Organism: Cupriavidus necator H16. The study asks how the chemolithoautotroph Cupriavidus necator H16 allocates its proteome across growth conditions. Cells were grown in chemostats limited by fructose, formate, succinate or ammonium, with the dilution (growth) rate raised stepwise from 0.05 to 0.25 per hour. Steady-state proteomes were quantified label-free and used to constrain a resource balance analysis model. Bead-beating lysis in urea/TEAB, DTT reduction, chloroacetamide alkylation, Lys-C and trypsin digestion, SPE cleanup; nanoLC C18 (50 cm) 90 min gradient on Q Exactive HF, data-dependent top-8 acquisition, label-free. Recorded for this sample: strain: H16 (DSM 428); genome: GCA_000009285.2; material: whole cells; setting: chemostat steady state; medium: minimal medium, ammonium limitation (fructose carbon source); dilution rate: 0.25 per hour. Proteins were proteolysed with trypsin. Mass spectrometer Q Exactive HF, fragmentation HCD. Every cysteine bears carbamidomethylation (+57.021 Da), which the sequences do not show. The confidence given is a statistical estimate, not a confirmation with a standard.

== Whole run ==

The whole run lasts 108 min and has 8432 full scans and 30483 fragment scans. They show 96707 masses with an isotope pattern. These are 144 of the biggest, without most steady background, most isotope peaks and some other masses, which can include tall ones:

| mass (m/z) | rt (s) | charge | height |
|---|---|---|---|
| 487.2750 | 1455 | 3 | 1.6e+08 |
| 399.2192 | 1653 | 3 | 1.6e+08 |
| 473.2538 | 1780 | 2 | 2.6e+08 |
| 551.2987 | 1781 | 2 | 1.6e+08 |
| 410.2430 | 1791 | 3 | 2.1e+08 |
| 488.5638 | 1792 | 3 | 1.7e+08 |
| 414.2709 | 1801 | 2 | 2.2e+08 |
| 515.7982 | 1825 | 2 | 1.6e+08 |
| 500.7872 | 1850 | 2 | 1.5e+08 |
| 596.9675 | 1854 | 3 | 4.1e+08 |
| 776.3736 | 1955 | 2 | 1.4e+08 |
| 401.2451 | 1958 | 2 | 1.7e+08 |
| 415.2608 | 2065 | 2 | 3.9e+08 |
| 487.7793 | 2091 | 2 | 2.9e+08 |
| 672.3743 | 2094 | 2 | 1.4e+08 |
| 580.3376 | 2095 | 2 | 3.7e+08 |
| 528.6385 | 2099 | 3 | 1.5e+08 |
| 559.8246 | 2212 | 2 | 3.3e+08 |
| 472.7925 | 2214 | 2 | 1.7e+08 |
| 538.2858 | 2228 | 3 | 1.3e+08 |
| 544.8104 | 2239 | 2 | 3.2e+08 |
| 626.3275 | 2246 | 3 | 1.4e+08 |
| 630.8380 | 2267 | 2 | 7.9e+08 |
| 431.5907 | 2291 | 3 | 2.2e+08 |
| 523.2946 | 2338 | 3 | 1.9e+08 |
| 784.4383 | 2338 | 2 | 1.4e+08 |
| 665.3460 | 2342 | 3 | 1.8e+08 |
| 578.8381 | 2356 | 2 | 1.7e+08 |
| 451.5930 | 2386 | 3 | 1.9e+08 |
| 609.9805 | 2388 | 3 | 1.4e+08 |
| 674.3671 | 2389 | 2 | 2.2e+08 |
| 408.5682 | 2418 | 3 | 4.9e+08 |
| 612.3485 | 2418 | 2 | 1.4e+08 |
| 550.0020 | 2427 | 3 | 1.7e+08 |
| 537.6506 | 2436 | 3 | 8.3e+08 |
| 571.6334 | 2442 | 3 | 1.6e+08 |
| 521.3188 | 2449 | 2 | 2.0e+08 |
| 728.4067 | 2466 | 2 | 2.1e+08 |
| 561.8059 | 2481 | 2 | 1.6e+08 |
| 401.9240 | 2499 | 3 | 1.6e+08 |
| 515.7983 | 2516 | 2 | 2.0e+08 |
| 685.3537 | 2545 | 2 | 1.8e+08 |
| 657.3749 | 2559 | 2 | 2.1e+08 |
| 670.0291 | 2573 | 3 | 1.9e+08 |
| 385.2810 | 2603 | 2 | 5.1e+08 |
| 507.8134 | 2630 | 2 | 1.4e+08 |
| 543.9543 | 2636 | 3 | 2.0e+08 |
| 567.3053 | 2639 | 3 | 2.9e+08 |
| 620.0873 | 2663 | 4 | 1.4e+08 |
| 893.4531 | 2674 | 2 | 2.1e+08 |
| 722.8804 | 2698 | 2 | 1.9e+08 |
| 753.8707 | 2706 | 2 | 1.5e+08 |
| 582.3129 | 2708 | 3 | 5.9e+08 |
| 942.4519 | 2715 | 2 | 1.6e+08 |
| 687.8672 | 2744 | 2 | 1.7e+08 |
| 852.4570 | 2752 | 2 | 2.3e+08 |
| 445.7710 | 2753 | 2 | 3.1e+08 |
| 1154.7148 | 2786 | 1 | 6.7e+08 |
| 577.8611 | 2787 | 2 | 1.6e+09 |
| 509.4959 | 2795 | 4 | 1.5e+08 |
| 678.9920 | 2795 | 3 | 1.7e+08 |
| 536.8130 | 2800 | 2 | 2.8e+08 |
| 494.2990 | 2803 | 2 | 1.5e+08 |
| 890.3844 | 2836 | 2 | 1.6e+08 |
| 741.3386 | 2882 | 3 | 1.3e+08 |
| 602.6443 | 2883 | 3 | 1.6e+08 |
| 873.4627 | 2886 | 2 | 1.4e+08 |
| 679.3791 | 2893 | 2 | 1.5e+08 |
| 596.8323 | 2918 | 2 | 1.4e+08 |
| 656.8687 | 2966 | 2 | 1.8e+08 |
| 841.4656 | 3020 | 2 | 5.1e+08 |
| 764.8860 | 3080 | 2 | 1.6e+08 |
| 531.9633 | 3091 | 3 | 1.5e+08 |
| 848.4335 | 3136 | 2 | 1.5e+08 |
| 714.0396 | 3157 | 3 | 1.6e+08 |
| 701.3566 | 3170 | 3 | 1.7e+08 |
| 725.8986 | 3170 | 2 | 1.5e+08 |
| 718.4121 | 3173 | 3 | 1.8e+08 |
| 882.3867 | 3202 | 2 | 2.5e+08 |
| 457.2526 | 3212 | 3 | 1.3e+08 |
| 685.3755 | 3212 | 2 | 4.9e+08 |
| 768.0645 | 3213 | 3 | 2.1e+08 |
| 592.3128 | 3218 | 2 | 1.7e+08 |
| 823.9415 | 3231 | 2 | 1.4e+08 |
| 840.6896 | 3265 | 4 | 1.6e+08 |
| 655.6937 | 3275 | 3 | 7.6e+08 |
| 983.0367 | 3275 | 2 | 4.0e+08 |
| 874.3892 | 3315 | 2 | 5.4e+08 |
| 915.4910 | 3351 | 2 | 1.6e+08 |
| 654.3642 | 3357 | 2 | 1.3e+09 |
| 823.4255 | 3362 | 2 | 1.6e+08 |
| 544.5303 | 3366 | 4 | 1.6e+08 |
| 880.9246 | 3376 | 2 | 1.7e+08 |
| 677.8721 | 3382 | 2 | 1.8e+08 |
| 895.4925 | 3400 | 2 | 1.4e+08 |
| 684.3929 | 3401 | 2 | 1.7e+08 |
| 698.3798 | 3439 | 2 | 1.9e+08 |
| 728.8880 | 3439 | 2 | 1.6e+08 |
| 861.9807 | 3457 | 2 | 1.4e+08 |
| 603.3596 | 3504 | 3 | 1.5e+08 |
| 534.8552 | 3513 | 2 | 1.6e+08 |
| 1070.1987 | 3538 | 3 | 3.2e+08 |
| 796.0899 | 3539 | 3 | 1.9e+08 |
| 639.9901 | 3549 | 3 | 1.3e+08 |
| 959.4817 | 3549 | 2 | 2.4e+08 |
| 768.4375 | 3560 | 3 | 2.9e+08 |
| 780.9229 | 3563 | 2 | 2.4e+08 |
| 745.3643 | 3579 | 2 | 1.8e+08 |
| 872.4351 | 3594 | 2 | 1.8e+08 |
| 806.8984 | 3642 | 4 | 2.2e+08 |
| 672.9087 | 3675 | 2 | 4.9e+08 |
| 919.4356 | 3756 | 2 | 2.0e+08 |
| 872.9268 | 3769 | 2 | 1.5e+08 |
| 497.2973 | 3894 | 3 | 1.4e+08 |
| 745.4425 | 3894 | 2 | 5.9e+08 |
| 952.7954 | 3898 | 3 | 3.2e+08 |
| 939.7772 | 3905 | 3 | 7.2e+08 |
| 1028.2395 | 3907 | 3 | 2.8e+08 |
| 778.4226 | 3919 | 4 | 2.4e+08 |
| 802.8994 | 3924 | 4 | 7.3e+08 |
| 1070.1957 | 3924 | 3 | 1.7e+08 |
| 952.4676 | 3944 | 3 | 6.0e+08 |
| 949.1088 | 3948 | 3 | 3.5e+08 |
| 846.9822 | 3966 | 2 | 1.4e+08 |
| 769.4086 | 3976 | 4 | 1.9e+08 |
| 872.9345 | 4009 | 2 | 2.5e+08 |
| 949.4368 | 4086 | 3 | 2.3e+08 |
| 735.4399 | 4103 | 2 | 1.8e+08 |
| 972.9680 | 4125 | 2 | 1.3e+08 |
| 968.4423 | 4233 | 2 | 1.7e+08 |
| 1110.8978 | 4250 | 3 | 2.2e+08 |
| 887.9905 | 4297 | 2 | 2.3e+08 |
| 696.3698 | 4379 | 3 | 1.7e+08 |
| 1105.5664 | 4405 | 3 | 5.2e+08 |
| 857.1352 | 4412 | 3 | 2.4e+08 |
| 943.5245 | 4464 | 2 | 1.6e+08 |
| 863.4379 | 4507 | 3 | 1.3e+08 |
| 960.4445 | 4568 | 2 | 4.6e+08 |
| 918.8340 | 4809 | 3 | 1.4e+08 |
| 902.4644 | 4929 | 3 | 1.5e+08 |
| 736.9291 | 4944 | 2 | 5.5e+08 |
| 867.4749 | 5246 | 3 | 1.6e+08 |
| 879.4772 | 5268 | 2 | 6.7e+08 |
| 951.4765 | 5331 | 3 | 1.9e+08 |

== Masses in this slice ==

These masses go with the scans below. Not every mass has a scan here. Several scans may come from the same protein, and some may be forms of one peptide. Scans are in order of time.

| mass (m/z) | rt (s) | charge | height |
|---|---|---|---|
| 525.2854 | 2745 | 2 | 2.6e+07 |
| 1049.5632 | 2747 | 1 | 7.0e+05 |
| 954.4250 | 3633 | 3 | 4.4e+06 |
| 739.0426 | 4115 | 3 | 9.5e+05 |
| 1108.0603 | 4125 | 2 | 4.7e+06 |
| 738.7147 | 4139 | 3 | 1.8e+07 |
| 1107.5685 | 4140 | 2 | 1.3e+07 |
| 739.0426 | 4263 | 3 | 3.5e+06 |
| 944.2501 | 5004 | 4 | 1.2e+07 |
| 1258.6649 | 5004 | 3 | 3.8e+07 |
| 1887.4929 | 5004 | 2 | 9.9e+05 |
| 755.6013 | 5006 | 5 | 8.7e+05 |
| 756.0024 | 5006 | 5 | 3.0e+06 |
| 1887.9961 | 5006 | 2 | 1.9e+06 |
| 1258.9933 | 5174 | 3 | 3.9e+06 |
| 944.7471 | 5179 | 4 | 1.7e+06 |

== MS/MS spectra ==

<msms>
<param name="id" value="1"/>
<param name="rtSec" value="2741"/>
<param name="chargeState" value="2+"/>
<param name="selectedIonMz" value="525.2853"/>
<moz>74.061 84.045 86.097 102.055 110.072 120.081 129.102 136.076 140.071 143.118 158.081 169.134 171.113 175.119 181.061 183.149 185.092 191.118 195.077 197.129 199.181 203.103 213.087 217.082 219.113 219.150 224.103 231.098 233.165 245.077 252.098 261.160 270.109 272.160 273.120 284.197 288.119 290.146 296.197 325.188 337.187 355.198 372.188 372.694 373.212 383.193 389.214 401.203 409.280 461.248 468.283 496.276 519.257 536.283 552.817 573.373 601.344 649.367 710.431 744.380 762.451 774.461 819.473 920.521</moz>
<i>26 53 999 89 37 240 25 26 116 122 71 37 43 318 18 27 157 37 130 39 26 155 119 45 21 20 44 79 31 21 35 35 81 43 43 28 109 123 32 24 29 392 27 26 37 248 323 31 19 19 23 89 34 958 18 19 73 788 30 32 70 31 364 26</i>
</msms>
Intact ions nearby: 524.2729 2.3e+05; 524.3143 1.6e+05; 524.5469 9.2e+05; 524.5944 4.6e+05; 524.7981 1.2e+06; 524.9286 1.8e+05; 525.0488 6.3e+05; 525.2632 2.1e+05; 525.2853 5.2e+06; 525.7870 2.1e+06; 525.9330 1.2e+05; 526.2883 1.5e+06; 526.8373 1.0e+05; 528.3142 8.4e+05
Leading candidate: ETGLLFVDR
Estimated confidence: very strong
Could also be: none in contention
From: Inorganic pyrophosphatase (ppa, Q0KDM7)
Ion assignments:
74.061,imm T
84.045,imm E-H2O
86.097,imm L/I
102.055,a1
120.081,imm F
143.118,internal GL-CO
171.113,internal GL
175.119,y1
203.103,a2
213.087,b2-H2O
231.098,b2
233.165,internal LF-CO
261.160,internal LF
270.109,b3-H2O
272.160,internal TGL
273.120,y2-NH3
284.197,internal GLL
288.119,b3
290.146,y2
325.188,y5²⁺
372.188,y3-NH3
373.212,a4
383.193,b4-H2O
389.214,y3
401.203,b4
496.276,b5-H2O
519.257,y4-NH3
536.283,y4
649.367,y5
762.451,y6
819.473,y7
920.521,y8

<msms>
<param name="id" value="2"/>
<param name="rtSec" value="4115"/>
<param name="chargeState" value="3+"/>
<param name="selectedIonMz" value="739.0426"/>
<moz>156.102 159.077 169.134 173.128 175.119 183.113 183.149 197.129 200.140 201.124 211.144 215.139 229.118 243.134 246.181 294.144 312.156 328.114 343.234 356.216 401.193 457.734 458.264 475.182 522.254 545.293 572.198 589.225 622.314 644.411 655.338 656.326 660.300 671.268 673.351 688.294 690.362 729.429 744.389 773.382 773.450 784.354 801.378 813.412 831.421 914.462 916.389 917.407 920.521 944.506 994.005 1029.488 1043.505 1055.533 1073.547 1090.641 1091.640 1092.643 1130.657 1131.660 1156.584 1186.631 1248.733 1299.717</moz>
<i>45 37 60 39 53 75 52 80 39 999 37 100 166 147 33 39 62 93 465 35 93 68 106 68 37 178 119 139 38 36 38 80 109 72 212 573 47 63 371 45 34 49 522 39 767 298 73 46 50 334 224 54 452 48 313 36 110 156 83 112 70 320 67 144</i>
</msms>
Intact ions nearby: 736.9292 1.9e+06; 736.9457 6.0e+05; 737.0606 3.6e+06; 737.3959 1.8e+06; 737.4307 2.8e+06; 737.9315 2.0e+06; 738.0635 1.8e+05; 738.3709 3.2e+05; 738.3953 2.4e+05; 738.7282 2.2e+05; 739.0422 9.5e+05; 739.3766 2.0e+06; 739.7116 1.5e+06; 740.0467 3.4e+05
Leading candidate: DIPN[Deamidated]DFNVIIEISAQSDPVK
Estimated confidence: weak
Could also be: DIPNDFN[Deamidated]VIIEISAQSDPVK, weak
From: Inorganic pyrophosphatase (ppa, Q0KDM7)
Ion assignments under the best match:
159.077,internal SA
169.134,internal PV-CO
183.149,internal IP-CO
197.129,internal PV
201.124,a2
211.144,internal IP
215.139,internal IE-CO
229.118,b2
243.134,internal IE
246.181,y2
312.156,internal DPV
328.114,internal PN[Deamidated]D
343.234,y3
356.216,internal IIE
458.264,y4
475.182,internal PN[Deamidated]DF
545.293,y5
589.225,internal PN[Deamidated]DFN
655.338,y6-H2O
656.326,y6-NH3
673.351,y6
688.294,internal PN[Deamidated]DFNV
744.389,y7
813.412,y8-H2O
831.421,y8
944.506,y9
994.005,y18²⁺
1029.488,b9
1055.533,y10-H2O
1073.547,y10
1186.631,y11
1299.717,y12

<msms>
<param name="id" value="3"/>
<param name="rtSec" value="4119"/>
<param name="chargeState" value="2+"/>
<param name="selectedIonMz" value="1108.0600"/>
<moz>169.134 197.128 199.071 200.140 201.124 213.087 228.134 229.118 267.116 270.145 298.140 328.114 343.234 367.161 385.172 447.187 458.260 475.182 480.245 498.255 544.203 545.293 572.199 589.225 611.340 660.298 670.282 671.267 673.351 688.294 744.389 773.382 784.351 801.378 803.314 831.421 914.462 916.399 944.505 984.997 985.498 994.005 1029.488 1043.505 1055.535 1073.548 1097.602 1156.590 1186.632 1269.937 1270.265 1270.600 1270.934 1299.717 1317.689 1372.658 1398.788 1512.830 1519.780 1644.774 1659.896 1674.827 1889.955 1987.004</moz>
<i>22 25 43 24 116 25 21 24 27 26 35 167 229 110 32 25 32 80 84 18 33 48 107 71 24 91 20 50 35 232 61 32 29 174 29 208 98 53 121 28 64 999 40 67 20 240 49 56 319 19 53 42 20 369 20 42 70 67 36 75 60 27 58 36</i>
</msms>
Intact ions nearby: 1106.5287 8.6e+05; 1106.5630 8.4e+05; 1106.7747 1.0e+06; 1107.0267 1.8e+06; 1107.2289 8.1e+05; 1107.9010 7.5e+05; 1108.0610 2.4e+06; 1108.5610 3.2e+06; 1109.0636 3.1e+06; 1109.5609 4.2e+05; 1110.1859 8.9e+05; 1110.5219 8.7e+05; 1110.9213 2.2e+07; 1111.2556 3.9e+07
Leading candidate: DIPN[Deamidated]DFNVIIEISAQSDPVK
Estimated confidence: very strong
Could also be: none in contention
From: Inorganic pyrophosphatase (ppa, Q0KDM7)
Ion assignments:
169.134,internal PV-CO
197.128,internal PV
201.124,a2
213.087,internal PN[Deamidated]
229.118,b2
328.114,internal PN[Deamidated]D
343.234,y3
458.260,y4
475.182,internal PN[Deamidated]DF
545.293,y5
589.225,internal PN[Deamidated]DFN
673.351,y6
688.294,internal PN[Deamidated]DFNV
744.389,y7
831.421,y8
916.399,b8
944.505,y9
984.997,y18-H2O²⁺
985.498,y18-NH3²⁺
994.005,y18²⁺
1029.488,b9
1055.535,y10-H2O
1073.548,y10
1186.632,y11
1299.717,y12
1398.788,y13
1512.830,y14
1659.896,y15
1889.955,y17
1987.004,y18

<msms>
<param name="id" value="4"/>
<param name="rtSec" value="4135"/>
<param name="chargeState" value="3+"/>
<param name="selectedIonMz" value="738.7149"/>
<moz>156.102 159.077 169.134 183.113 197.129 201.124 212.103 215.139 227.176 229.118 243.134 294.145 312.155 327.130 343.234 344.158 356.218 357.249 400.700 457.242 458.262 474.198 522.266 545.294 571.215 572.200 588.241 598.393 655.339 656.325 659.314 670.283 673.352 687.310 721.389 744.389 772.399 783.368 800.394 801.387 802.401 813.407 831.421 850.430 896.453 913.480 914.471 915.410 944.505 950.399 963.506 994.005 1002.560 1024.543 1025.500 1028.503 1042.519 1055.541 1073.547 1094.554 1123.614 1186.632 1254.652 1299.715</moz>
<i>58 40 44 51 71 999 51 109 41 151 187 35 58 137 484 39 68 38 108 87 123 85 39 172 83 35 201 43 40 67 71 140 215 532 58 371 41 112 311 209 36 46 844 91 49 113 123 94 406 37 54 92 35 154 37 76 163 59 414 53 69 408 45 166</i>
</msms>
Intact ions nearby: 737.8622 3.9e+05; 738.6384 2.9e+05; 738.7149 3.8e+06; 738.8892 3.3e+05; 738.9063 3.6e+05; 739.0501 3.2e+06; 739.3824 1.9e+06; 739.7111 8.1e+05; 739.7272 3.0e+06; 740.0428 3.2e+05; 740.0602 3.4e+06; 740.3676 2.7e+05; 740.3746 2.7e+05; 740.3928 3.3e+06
Relative to scan 3, the neutral mass is about 0.98 Da lighter. Recurring here: that scan's y5, y6, y7, y8, y9, y10, y11 and y12. Shifted by that mass: scan 3's b9 to 1028.503.
Leading candidate: DIPNDFNVIIEISAQSDPVK
Estimated confidence: very strong
Could also be: none in contention
From: Inorganic pyrophosphatase (ppa, Q0KDM7)
Ion assignments:
159.077,internal SA
169.134,internal PV-CO
197.129,internal PV
201.124,a2
212.103,internal PN
215.139,internal IE-CO
227.176,internal II
229.118,b2
243.134,internal IE
312.155,internal DPV
327.130,internal PND
343.234,y3
356.218,internal IIE
458.262,y4
474.198,internal PNDF
545.294,y5
588.241,internal PNDFN
655.339,y6-H2O
656.325,y6-NH3
673.352,y6
687.310,internal PNDFNV
744.389,y7
813.407,y8-H2O
831.421,y8
944.505,y9
1028.503,b9
1055.541,y10-H2O
1073.547,y10
1186.632,y11
1299.715,y12

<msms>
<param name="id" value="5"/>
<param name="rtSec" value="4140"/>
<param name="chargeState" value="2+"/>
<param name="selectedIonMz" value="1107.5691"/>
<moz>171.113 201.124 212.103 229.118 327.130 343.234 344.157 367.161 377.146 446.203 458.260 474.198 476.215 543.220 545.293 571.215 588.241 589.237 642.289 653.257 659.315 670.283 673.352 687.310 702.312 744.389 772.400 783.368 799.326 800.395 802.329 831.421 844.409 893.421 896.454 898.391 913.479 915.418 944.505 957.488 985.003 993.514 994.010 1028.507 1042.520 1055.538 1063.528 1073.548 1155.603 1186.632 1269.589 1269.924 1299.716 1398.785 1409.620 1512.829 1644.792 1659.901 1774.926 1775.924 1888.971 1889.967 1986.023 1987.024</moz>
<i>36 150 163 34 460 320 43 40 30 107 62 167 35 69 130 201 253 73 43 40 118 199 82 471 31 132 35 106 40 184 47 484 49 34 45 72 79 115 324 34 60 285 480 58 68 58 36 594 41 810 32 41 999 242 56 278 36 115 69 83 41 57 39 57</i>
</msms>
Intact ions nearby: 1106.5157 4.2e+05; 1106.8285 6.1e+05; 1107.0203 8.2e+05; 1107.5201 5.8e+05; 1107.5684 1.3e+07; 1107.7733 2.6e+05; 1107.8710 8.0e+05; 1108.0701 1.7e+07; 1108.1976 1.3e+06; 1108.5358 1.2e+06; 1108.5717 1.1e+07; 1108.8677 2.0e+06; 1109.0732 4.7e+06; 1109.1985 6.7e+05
Same neutral mass as scan 4, in a different charge state and at about the same time. The peaks in common include scan 4's y5, y6, y7, y8, y9, y10, y11 and y12.
Leading candidate: DIPNDFNVIIEISAQSDPVK
Estimated confidence: very strong
Could also be: none in contention
From: Inorganic pyrophosphatase (ppa, Q0KDM7)
Ion assignments:
201.124,a2
212.103,internal PN
229.118,b2
327.130,internal PND
343.234,y3
377.146,internal NDF
458.260,y4
474.198,internal PNDF
476.215,internal DFNV
545.293,y5
588.241,internal PNDFN
673.352,y6
687.310,internal PNDFNV
702.312,b6
744.389,y7
799.326,b7-NH3
831.421,y8
898.391,b8-NH3
915.418,b8
944.505,y9
985.003,y18-NH3²⁺
993.514,y18²⁺
994.010,y18²⁺ iso1
1028.507,b9
1055.538,y10-H2O
1073.548,y10
1186.632,y11
1299.716,y12
1398.785,y13
1512.829,y14
1659.901,y15
1774.926,y16
1775.924,y16 iso1
1888.971,y17
1889.967,y17 iso1
1986.023,y18
1987.024,y18 iso1

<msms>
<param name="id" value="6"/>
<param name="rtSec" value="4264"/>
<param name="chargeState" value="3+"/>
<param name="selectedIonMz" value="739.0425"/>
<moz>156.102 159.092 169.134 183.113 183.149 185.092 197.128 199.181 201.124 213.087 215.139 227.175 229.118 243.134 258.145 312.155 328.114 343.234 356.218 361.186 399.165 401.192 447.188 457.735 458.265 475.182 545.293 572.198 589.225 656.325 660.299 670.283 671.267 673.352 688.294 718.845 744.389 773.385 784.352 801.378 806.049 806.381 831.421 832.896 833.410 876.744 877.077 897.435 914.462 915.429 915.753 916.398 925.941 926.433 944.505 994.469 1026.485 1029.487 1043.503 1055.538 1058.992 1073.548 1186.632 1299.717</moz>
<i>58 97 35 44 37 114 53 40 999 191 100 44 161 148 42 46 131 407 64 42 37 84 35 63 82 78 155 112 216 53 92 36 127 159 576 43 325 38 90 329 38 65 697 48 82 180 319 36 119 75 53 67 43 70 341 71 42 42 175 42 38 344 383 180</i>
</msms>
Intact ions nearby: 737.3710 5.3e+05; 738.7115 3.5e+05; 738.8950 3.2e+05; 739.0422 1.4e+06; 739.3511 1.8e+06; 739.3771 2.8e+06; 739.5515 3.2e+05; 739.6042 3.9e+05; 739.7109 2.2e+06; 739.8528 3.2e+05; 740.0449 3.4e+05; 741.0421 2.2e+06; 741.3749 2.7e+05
Same neutral mass as scan 3, at another charge, but 2 min later. The peaks in common include that scan's y5, y6, y7, y8, y9, y10, y11 and y12.
Leading candidate: DIPN[Deamidated]DFNVIIEISAQSDPVK
Estimated confidence: weak
Could also be: DIPNDFN[Deamidated]VIIEISAQSDPVK, weak
From: Inorganic pyrophosphatase (ppa, Q0KDM7)
Ion assignments under the best match:
169.134,internal PV-CO
185.092,internal PN[Deamidated]-CO
197.128,internal PV
199.181,internal II-CO
201.124,a2
213.087,internal PN[Deamidated]
215.139,internal IE-CO
227.175,internal II
229.118,b2
243.134,internal IE
312.155,internal DPV
328.114,internal PN[Deamidated]D
343.234,y3
356.218,internal IIE
361.186,internal FNV
458.265,y4
475.182,internal PN[Deamidated]DF
545.293,y5
589.225,internal PN[Deamidated]DFN
656.325,y6-NH3
673.352,y6
688.294,internal PN[Deamidated]DFNV
744.389,y7
831.421,y8
916.398,b8
944.505,y9
1029.487,b9
1055.538,y10-H2O
1073.548,y10
1186.632,y11
1299.717,y12

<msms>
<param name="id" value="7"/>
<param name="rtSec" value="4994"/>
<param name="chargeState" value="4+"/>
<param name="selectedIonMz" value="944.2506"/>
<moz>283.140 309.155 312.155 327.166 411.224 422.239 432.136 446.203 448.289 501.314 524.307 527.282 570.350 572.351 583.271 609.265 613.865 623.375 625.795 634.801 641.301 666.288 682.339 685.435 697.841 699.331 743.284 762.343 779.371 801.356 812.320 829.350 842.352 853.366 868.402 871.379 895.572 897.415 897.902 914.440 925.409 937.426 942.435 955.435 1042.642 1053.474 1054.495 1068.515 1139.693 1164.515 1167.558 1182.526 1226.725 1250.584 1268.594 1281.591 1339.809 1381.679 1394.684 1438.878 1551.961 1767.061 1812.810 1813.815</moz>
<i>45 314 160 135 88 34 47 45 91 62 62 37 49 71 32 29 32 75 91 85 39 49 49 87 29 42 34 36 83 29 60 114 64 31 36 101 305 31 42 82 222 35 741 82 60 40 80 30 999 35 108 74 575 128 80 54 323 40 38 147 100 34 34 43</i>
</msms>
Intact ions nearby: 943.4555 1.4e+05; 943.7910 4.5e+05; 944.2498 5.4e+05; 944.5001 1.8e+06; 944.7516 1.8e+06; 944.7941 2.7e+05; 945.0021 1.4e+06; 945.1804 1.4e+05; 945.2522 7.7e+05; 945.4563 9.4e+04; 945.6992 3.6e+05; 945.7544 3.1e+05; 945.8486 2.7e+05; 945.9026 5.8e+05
Leading candidate: YPANYGYIPQTLSGDGDPVDVLVLSPFPILAGAVVR
Estimated confidence: very strong
Could also be: none in contention
From: Inorganic pyrophosphatase (ppa, Q0KDM7)
Ion assignments:
283.140,internal PAN
309.155,internal PQT-H2O
312.155,internal DPV
327.166,internal PQT
411.224,internal PVDV
446.203,b4
448.289,y9²⁺
501.314,y5
524.307,internal PVDVL
527.282,internal PQTLS
570.350,y11²⁺
572.351,y6
609.265,b5
613.865,y12²⁺
623.375,internal PVDVLV
666.288,b6
685.435,y7
801.356,a7
812.320,b7-NH3
829.350,b7
895.572,y9
914.440,a8
925.409,b8-NH3
942.435,b8
1042.642,y10
1139.693,y11
1226.725,y12
1250.584,b11-H2O
1268.594,b11
1339.809,y13
1381.679,b12
1438.878,y14
1551.961,y15
1812.810,b17
1813.815,b17 iso1

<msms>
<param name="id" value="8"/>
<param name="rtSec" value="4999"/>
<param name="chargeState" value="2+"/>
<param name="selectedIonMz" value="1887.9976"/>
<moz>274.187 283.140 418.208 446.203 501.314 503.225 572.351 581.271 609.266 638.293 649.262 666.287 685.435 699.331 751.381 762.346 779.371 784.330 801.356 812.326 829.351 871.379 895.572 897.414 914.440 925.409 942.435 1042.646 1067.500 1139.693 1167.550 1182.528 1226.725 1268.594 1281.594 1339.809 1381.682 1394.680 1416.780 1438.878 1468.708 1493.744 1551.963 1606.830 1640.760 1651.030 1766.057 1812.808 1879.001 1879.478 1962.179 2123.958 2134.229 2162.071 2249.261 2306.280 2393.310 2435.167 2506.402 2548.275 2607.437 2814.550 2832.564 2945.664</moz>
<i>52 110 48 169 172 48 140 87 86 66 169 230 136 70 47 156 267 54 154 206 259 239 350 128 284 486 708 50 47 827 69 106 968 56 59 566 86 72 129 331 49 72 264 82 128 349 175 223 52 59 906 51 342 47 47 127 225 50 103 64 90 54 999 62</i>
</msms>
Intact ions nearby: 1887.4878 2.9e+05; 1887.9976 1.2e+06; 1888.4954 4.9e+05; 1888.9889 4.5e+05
Leading candidate: YPANYGYIPQTLSGDGDPVDVLVLSPFPILAGAVVR at M+1
Estimated confidence: very strong
Could also be: none in contention
From: Inorganic pyrophosphatase (ppa, Q0KDM7)
Ion assignments:
274.187,y2
283.140,internal PAN
418.208,a4
446.203,b4
501.314,y5
503.225,internal PANYG
572.351,y6
581.271,a5
609.266,b5
638.293,a6
649.262,b6-NH3
666.287,b6
685.435,y7
801.356,a7
812.326,b7-NH3
829.351,b7
895.572,y9
914.440,a8
925.409,b8-NH3
942.435,b8
1042.646,y10
1139.693,y11
1167.550,b10
1226.725,y12
1268.594,b11
1339.809,y13
1381.682,b12
1416.780,y28²⁺
1438.878,y14
1468.708,b13
1551.963,y15
1640.760,b15
1651.030,y16
1766.057,y17
1812.808,b17
1962.179,y19
2123.958,b20
2134.229,y21
2249.261,y22
2306.280,y23
2393.310,y24
2435.167,b23
2506.402,y25
2548.275,b24
2607.437,y26
2814.550,y28-H2O
2832.564,y28

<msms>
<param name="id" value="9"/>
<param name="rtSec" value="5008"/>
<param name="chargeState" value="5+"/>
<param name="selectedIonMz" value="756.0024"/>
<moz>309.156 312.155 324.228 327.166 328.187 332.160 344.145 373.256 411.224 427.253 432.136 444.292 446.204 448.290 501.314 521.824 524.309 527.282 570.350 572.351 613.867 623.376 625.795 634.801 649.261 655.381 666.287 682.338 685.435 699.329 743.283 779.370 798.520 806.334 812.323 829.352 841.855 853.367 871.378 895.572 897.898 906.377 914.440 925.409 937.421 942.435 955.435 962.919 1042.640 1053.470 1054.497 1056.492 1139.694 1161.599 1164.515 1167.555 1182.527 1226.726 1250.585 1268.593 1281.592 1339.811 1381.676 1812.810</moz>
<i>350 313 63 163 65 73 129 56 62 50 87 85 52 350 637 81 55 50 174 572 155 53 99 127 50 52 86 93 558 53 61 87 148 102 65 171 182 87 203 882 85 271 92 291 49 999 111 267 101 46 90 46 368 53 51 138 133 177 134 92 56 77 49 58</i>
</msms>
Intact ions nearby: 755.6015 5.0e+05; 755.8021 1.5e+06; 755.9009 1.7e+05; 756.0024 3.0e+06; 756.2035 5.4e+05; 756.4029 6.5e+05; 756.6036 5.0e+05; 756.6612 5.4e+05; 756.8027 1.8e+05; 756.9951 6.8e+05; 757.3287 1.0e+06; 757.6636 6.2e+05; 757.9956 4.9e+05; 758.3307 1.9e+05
Leading candidate: YPANYGYIPQTLSGDGDPVDVLVLSPFPILAGAVVR at M+2
Estimated confidence: very strong
Could also be: none in contention
From: Inorganic pyrophosphatase (ppa, Q0KDM7)
Ion assignments:
309.156,internal PQT-H2O
312.155,internal DPV
324.228,internal PIL
327.166,internal PQT
328.187,internal DVL
332.160,b3
373.256,y3
411.224,internal PVDV
427.253,internal VDVL
444.292,y4
446.204,b4
448.290,y9²⁺
501.314,y5
521.824,y10²⁺
524.309,internal PVDVL
527.282,internal PQTLS
570.350,y11²⁺
572.351,y6
613.867,y12²⁺
623.376,internal PVDVLV
649.261,b6-NH3
666.287,b6
685.435,y7
798.520,y8
812.323,b7-NH3
829.352,b7
895.572,y9
914.440,a8
925.409,b8-NH3
942.435,b8
1042.640,y10
1139.694,y11
1167.555,b10
1226.726,y12
1250.585,b11-H2O
1268.593,b11
1339.811,y13
1381.676,b12
1812.810,b17

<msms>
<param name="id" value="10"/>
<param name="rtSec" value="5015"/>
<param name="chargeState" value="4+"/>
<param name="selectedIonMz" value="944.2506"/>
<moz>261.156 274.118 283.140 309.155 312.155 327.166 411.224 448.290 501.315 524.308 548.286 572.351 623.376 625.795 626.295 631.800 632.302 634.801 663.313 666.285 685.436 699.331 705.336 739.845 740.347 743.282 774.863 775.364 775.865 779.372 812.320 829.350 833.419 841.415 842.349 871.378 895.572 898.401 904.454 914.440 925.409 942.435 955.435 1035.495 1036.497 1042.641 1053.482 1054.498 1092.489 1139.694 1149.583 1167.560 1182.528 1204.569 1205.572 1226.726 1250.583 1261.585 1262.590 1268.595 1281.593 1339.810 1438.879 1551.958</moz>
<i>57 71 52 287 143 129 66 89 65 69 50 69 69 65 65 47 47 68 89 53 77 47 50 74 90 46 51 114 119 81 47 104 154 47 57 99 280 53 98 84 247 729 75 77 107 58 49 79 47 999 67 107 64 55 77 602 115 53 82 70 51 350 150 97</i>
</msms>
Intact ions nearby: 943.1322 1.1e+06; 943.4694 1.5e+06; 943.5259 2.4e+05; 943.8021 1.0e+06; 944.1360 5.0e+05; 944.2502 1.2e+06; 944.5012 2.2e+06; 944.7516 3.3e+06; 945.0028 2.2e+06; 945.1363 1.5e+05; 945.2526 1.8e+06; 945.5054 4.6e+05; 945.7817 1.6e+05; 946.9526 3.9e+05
Same precursor as scan 7 and at about the same time. Recurring here: scan 7's y9, y9²⁺, y10, y11, y12, y13, y14 and y15.
Leading candidate: YPANYGYIPQTLSGDGDPVDVLVLSPFPILAGAVVR
Estimated confidence: strong
Could also be: none in contention
From: Inorganic pyrophosphatase (ppa, Q0KDM7)
Ion assignments:
283.140,internal PAN
309.155,internal PQT-H2O
312.155,internal DPV
327.166,internal PQT
411.224,internal PVDV
448.290,y9²⁺
501.315,y5
524.308,internal PVDVL
572.351,y6
623.376,internal PVDVLV
666.285,b6
685.436,y7
812.320,b7-NH3
829.350,b7
895.572,y9
914.440,a8
925.409,b8-NH3
942.435,b8
1042.641,y10
1139.694,y11
1226.726,y12
1250.583,b11-H2O
1268.595,b11
1339.810,y13
1438.879,y14
1551.958,y15
Apparently also in the isolation window: FPDPLM[Oxidation]NPYLGFSALLMAGLDGVMNK (3+), giving y2 261.156, y5 548.286, y6 663.313, y8 833.419, y9 904.454, y10 1035.495, b10 1204.569, b11 1261.585

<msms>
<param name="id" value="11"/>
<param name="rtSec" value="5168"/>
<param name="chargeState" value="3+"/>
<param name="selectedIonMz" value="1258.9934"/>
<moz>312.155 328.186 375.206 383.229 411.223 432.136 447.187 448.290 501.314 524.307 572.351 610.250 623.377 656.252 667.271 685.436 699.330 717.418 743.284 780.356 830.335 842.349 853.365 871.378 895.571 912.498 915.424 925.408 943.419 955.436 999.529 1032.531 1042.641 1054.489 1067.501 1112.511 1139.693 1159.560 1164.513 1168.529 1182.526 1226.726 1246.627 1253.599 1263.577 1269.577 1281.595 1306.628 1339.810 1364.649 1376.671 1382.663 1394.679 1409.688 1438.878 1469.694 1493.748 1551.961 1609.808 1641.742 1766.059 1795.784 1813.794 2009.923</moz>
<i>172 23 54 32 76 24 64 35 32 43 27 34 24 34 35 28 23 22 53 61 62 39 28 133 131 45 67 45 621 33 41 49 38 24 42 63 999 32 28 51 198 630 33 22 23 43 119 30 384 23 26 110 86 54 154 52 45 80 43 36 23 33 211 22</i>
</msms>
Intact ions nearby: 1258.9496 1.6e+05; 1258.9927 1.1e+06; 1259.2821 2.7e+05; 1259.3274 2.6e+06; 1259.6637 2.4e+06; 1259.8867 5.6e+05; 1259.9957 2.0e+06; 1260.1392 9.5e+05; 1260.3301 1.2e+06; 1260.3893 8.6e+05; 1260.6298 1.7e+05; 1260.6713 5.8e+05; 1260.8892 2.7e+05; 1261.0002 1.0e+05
Against scan 7, the neutral mass is about 0.99 Da heavier. The peaks in common include that scan's y9, y9²⁺, y10, y11, y12, y13, y14 and y15. Shifted by that mass: scan 7's b4 to 447.187, b5 to 610.250, b6 to 667.271, b7 to 830.335, b8 to 943.419.
Leading candidate: YPAN[Deamidated]YGYIPQTLSGDGDPVDVLVLSPFPILAGAVVR
Estimated confidence: strong
Could also be: none in contention
From: Inorganic pyrophosphatase (ppa, Q0KDM7)
Ion assignments:
312.155,internal DPV
328.186,internal DVL
411.223,internal PVDV
447.187,b4
448.290,y9²⁺
501.314,y5
524.307,internal PVDVL
572.351,y6
610.250,b5
623.377,internal PVDVLV
667.271,b6
685.436,y7
830.335,b7
895.571,y9
915.424,a8
925.408,b8-H2O
943.419,b8
1042.641,y10
1139.693,y11
1168.529,b10
1226.726,y12
1269.577,b11
1339.810,y13
1364.649,b12-H2O
1382.663,b12
1438.878,y14
1469.694,b13
1551.961,y15
1641.742,b15
1766.059,y17
1795.784,b17-H2O
1813.794,b17
2009.923,b19

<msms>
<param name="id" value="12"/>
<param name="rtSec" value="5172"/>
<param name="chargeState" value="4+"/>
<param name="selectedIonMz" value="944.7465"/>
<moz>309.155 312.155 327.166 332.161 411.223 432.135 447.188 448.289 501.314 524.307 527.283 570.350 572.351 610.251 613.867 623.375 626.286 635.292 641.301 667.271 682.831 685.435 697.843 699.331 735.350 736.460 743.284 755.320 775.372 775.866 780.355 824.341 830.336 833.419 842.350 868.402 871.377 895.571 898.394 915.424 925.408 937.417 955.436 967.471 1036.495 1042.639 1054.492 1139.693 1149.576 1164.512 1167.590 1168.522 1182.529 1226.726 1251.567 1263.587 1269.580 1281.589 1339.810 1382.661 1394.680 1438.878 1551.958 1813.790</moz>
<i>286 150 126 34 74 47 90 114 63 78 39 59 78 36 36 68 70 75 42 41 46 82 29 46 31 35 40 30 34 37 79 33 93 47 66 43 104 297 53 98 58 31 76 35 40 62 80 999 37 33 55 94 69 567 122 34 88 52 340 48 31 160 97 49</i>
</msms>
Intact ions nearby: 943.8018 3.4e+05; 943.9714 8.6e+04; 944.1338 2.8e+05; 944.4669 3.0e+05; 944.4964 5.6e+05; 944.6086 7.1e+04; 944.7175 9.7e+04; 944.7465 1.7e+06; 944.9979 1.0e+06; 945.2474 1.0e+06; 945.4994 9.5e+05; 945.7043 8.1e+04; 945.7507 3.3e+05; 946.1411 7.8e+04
Leading candidate: YPAN[Deamidated]YGYIPQTLSGDGDPVDVLVLSPFPILAGAVVR at M+1
Estimated confidence: strong
Could also be: none in contention
From: Inorganic pyrophosphatase (ppa, Q0KDM7)
Ion assignments:
309.155,internal PQT-H2O
312.155,internal DPV
327.166,internal PQT
332.161,b3
411.223,internal PVDV
447.188,b4
448.289,y9²⁺
501.314,y5
524.307,internal PVDVL
527.283,internal PQTLS
570.350,y11²⁺
572.351,y6
610.251,b5
613.867,y12²⁺
623.375,internal PVDVLV
667.271,b6
685.435,y7
830.336,b7
895.571,y9
925.408,b8-H2O
1042.639,y10
1139.693,y11
1168.522,b10
1226.726,y12
1251.567,b11-H2O
1269.580,b11
1339.810,y13
1382.661,b12
1438.878,y14
1551.958,y15
1813.790,b17

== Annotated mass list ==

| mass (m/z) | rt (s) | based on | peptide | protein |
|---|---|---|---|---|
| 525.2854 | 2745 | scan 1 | ETGLLFVDR | ppa |
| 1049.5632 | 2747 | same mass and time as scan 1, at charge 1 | ETGLLFVDR | ppa |
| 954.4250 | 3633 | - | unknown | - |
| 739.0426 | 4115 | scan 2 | DIPN[Deamidated]DFNVIIEISAQSDPVK (site uncertain) | ppa |
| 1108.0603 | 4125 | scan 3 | DIPN[Deamidated]DFNVIIEISAQSDPVK | ppa |
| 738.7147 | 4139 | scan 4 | DIPNDFNVIIEISAQSDPVK | ppa |
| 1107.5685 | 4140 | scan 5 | DIPNDFNVIIEISAQSDPVK | ppa |
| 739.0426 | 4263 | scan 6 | DIPN[Deamidated]DFNVIIEISAQSDPVK (site uncertain) | ppa |
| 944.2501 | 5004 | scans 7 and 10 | YPANYGYIPQTLSGDGDPVDVLVLSPFPILAGAVVR | ppa |
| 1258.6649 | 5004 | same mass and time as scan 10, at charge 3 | YPANYGYIPQTLSGDGDPVDVLVLSPFPILAGAVVR | ppa |
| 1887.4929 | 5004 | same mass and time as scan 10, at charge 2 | YPANYGYIPQTLSGDGDPVDVLVLSPFPILAGAVVR | ppa |
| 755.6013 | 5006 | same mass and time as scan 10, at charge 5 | YPANYGYIPQTLSGDGDPVDVLVLSPFPILAGAVVR | ppa |
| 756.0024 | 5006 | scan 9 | YPANYGYIPQTLSGDGDPVDVLVLSPFPILAGAVVR at M+2 | ppa |
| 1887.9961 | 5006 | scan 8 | YPANYGYIPQTLSGDGDPVDVLVLSPFPILAGAVVR at M+1 | ppa |
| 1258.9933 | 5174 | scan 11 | YPAN[Deamidated]YGYIPQTLSGDGDPVDVLVLSPFPILAGAVVR | ppa |
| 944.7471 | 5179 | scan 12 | YPAN[Deamidated]YGYIPQTLSGDGDPVDVLVLSPFPILAGAVVR at M+1 | ppa |

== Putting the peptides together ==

- Scans 1, 2, 3, 4, 5, 6, 7, 8, 9, 10, 11 and 12: 3 peptides of Inorganic pyrophosphatase (ppa, Q0KDM7). These scans cover residues 11-30, 36-44 and 52-87 of its 175 residues.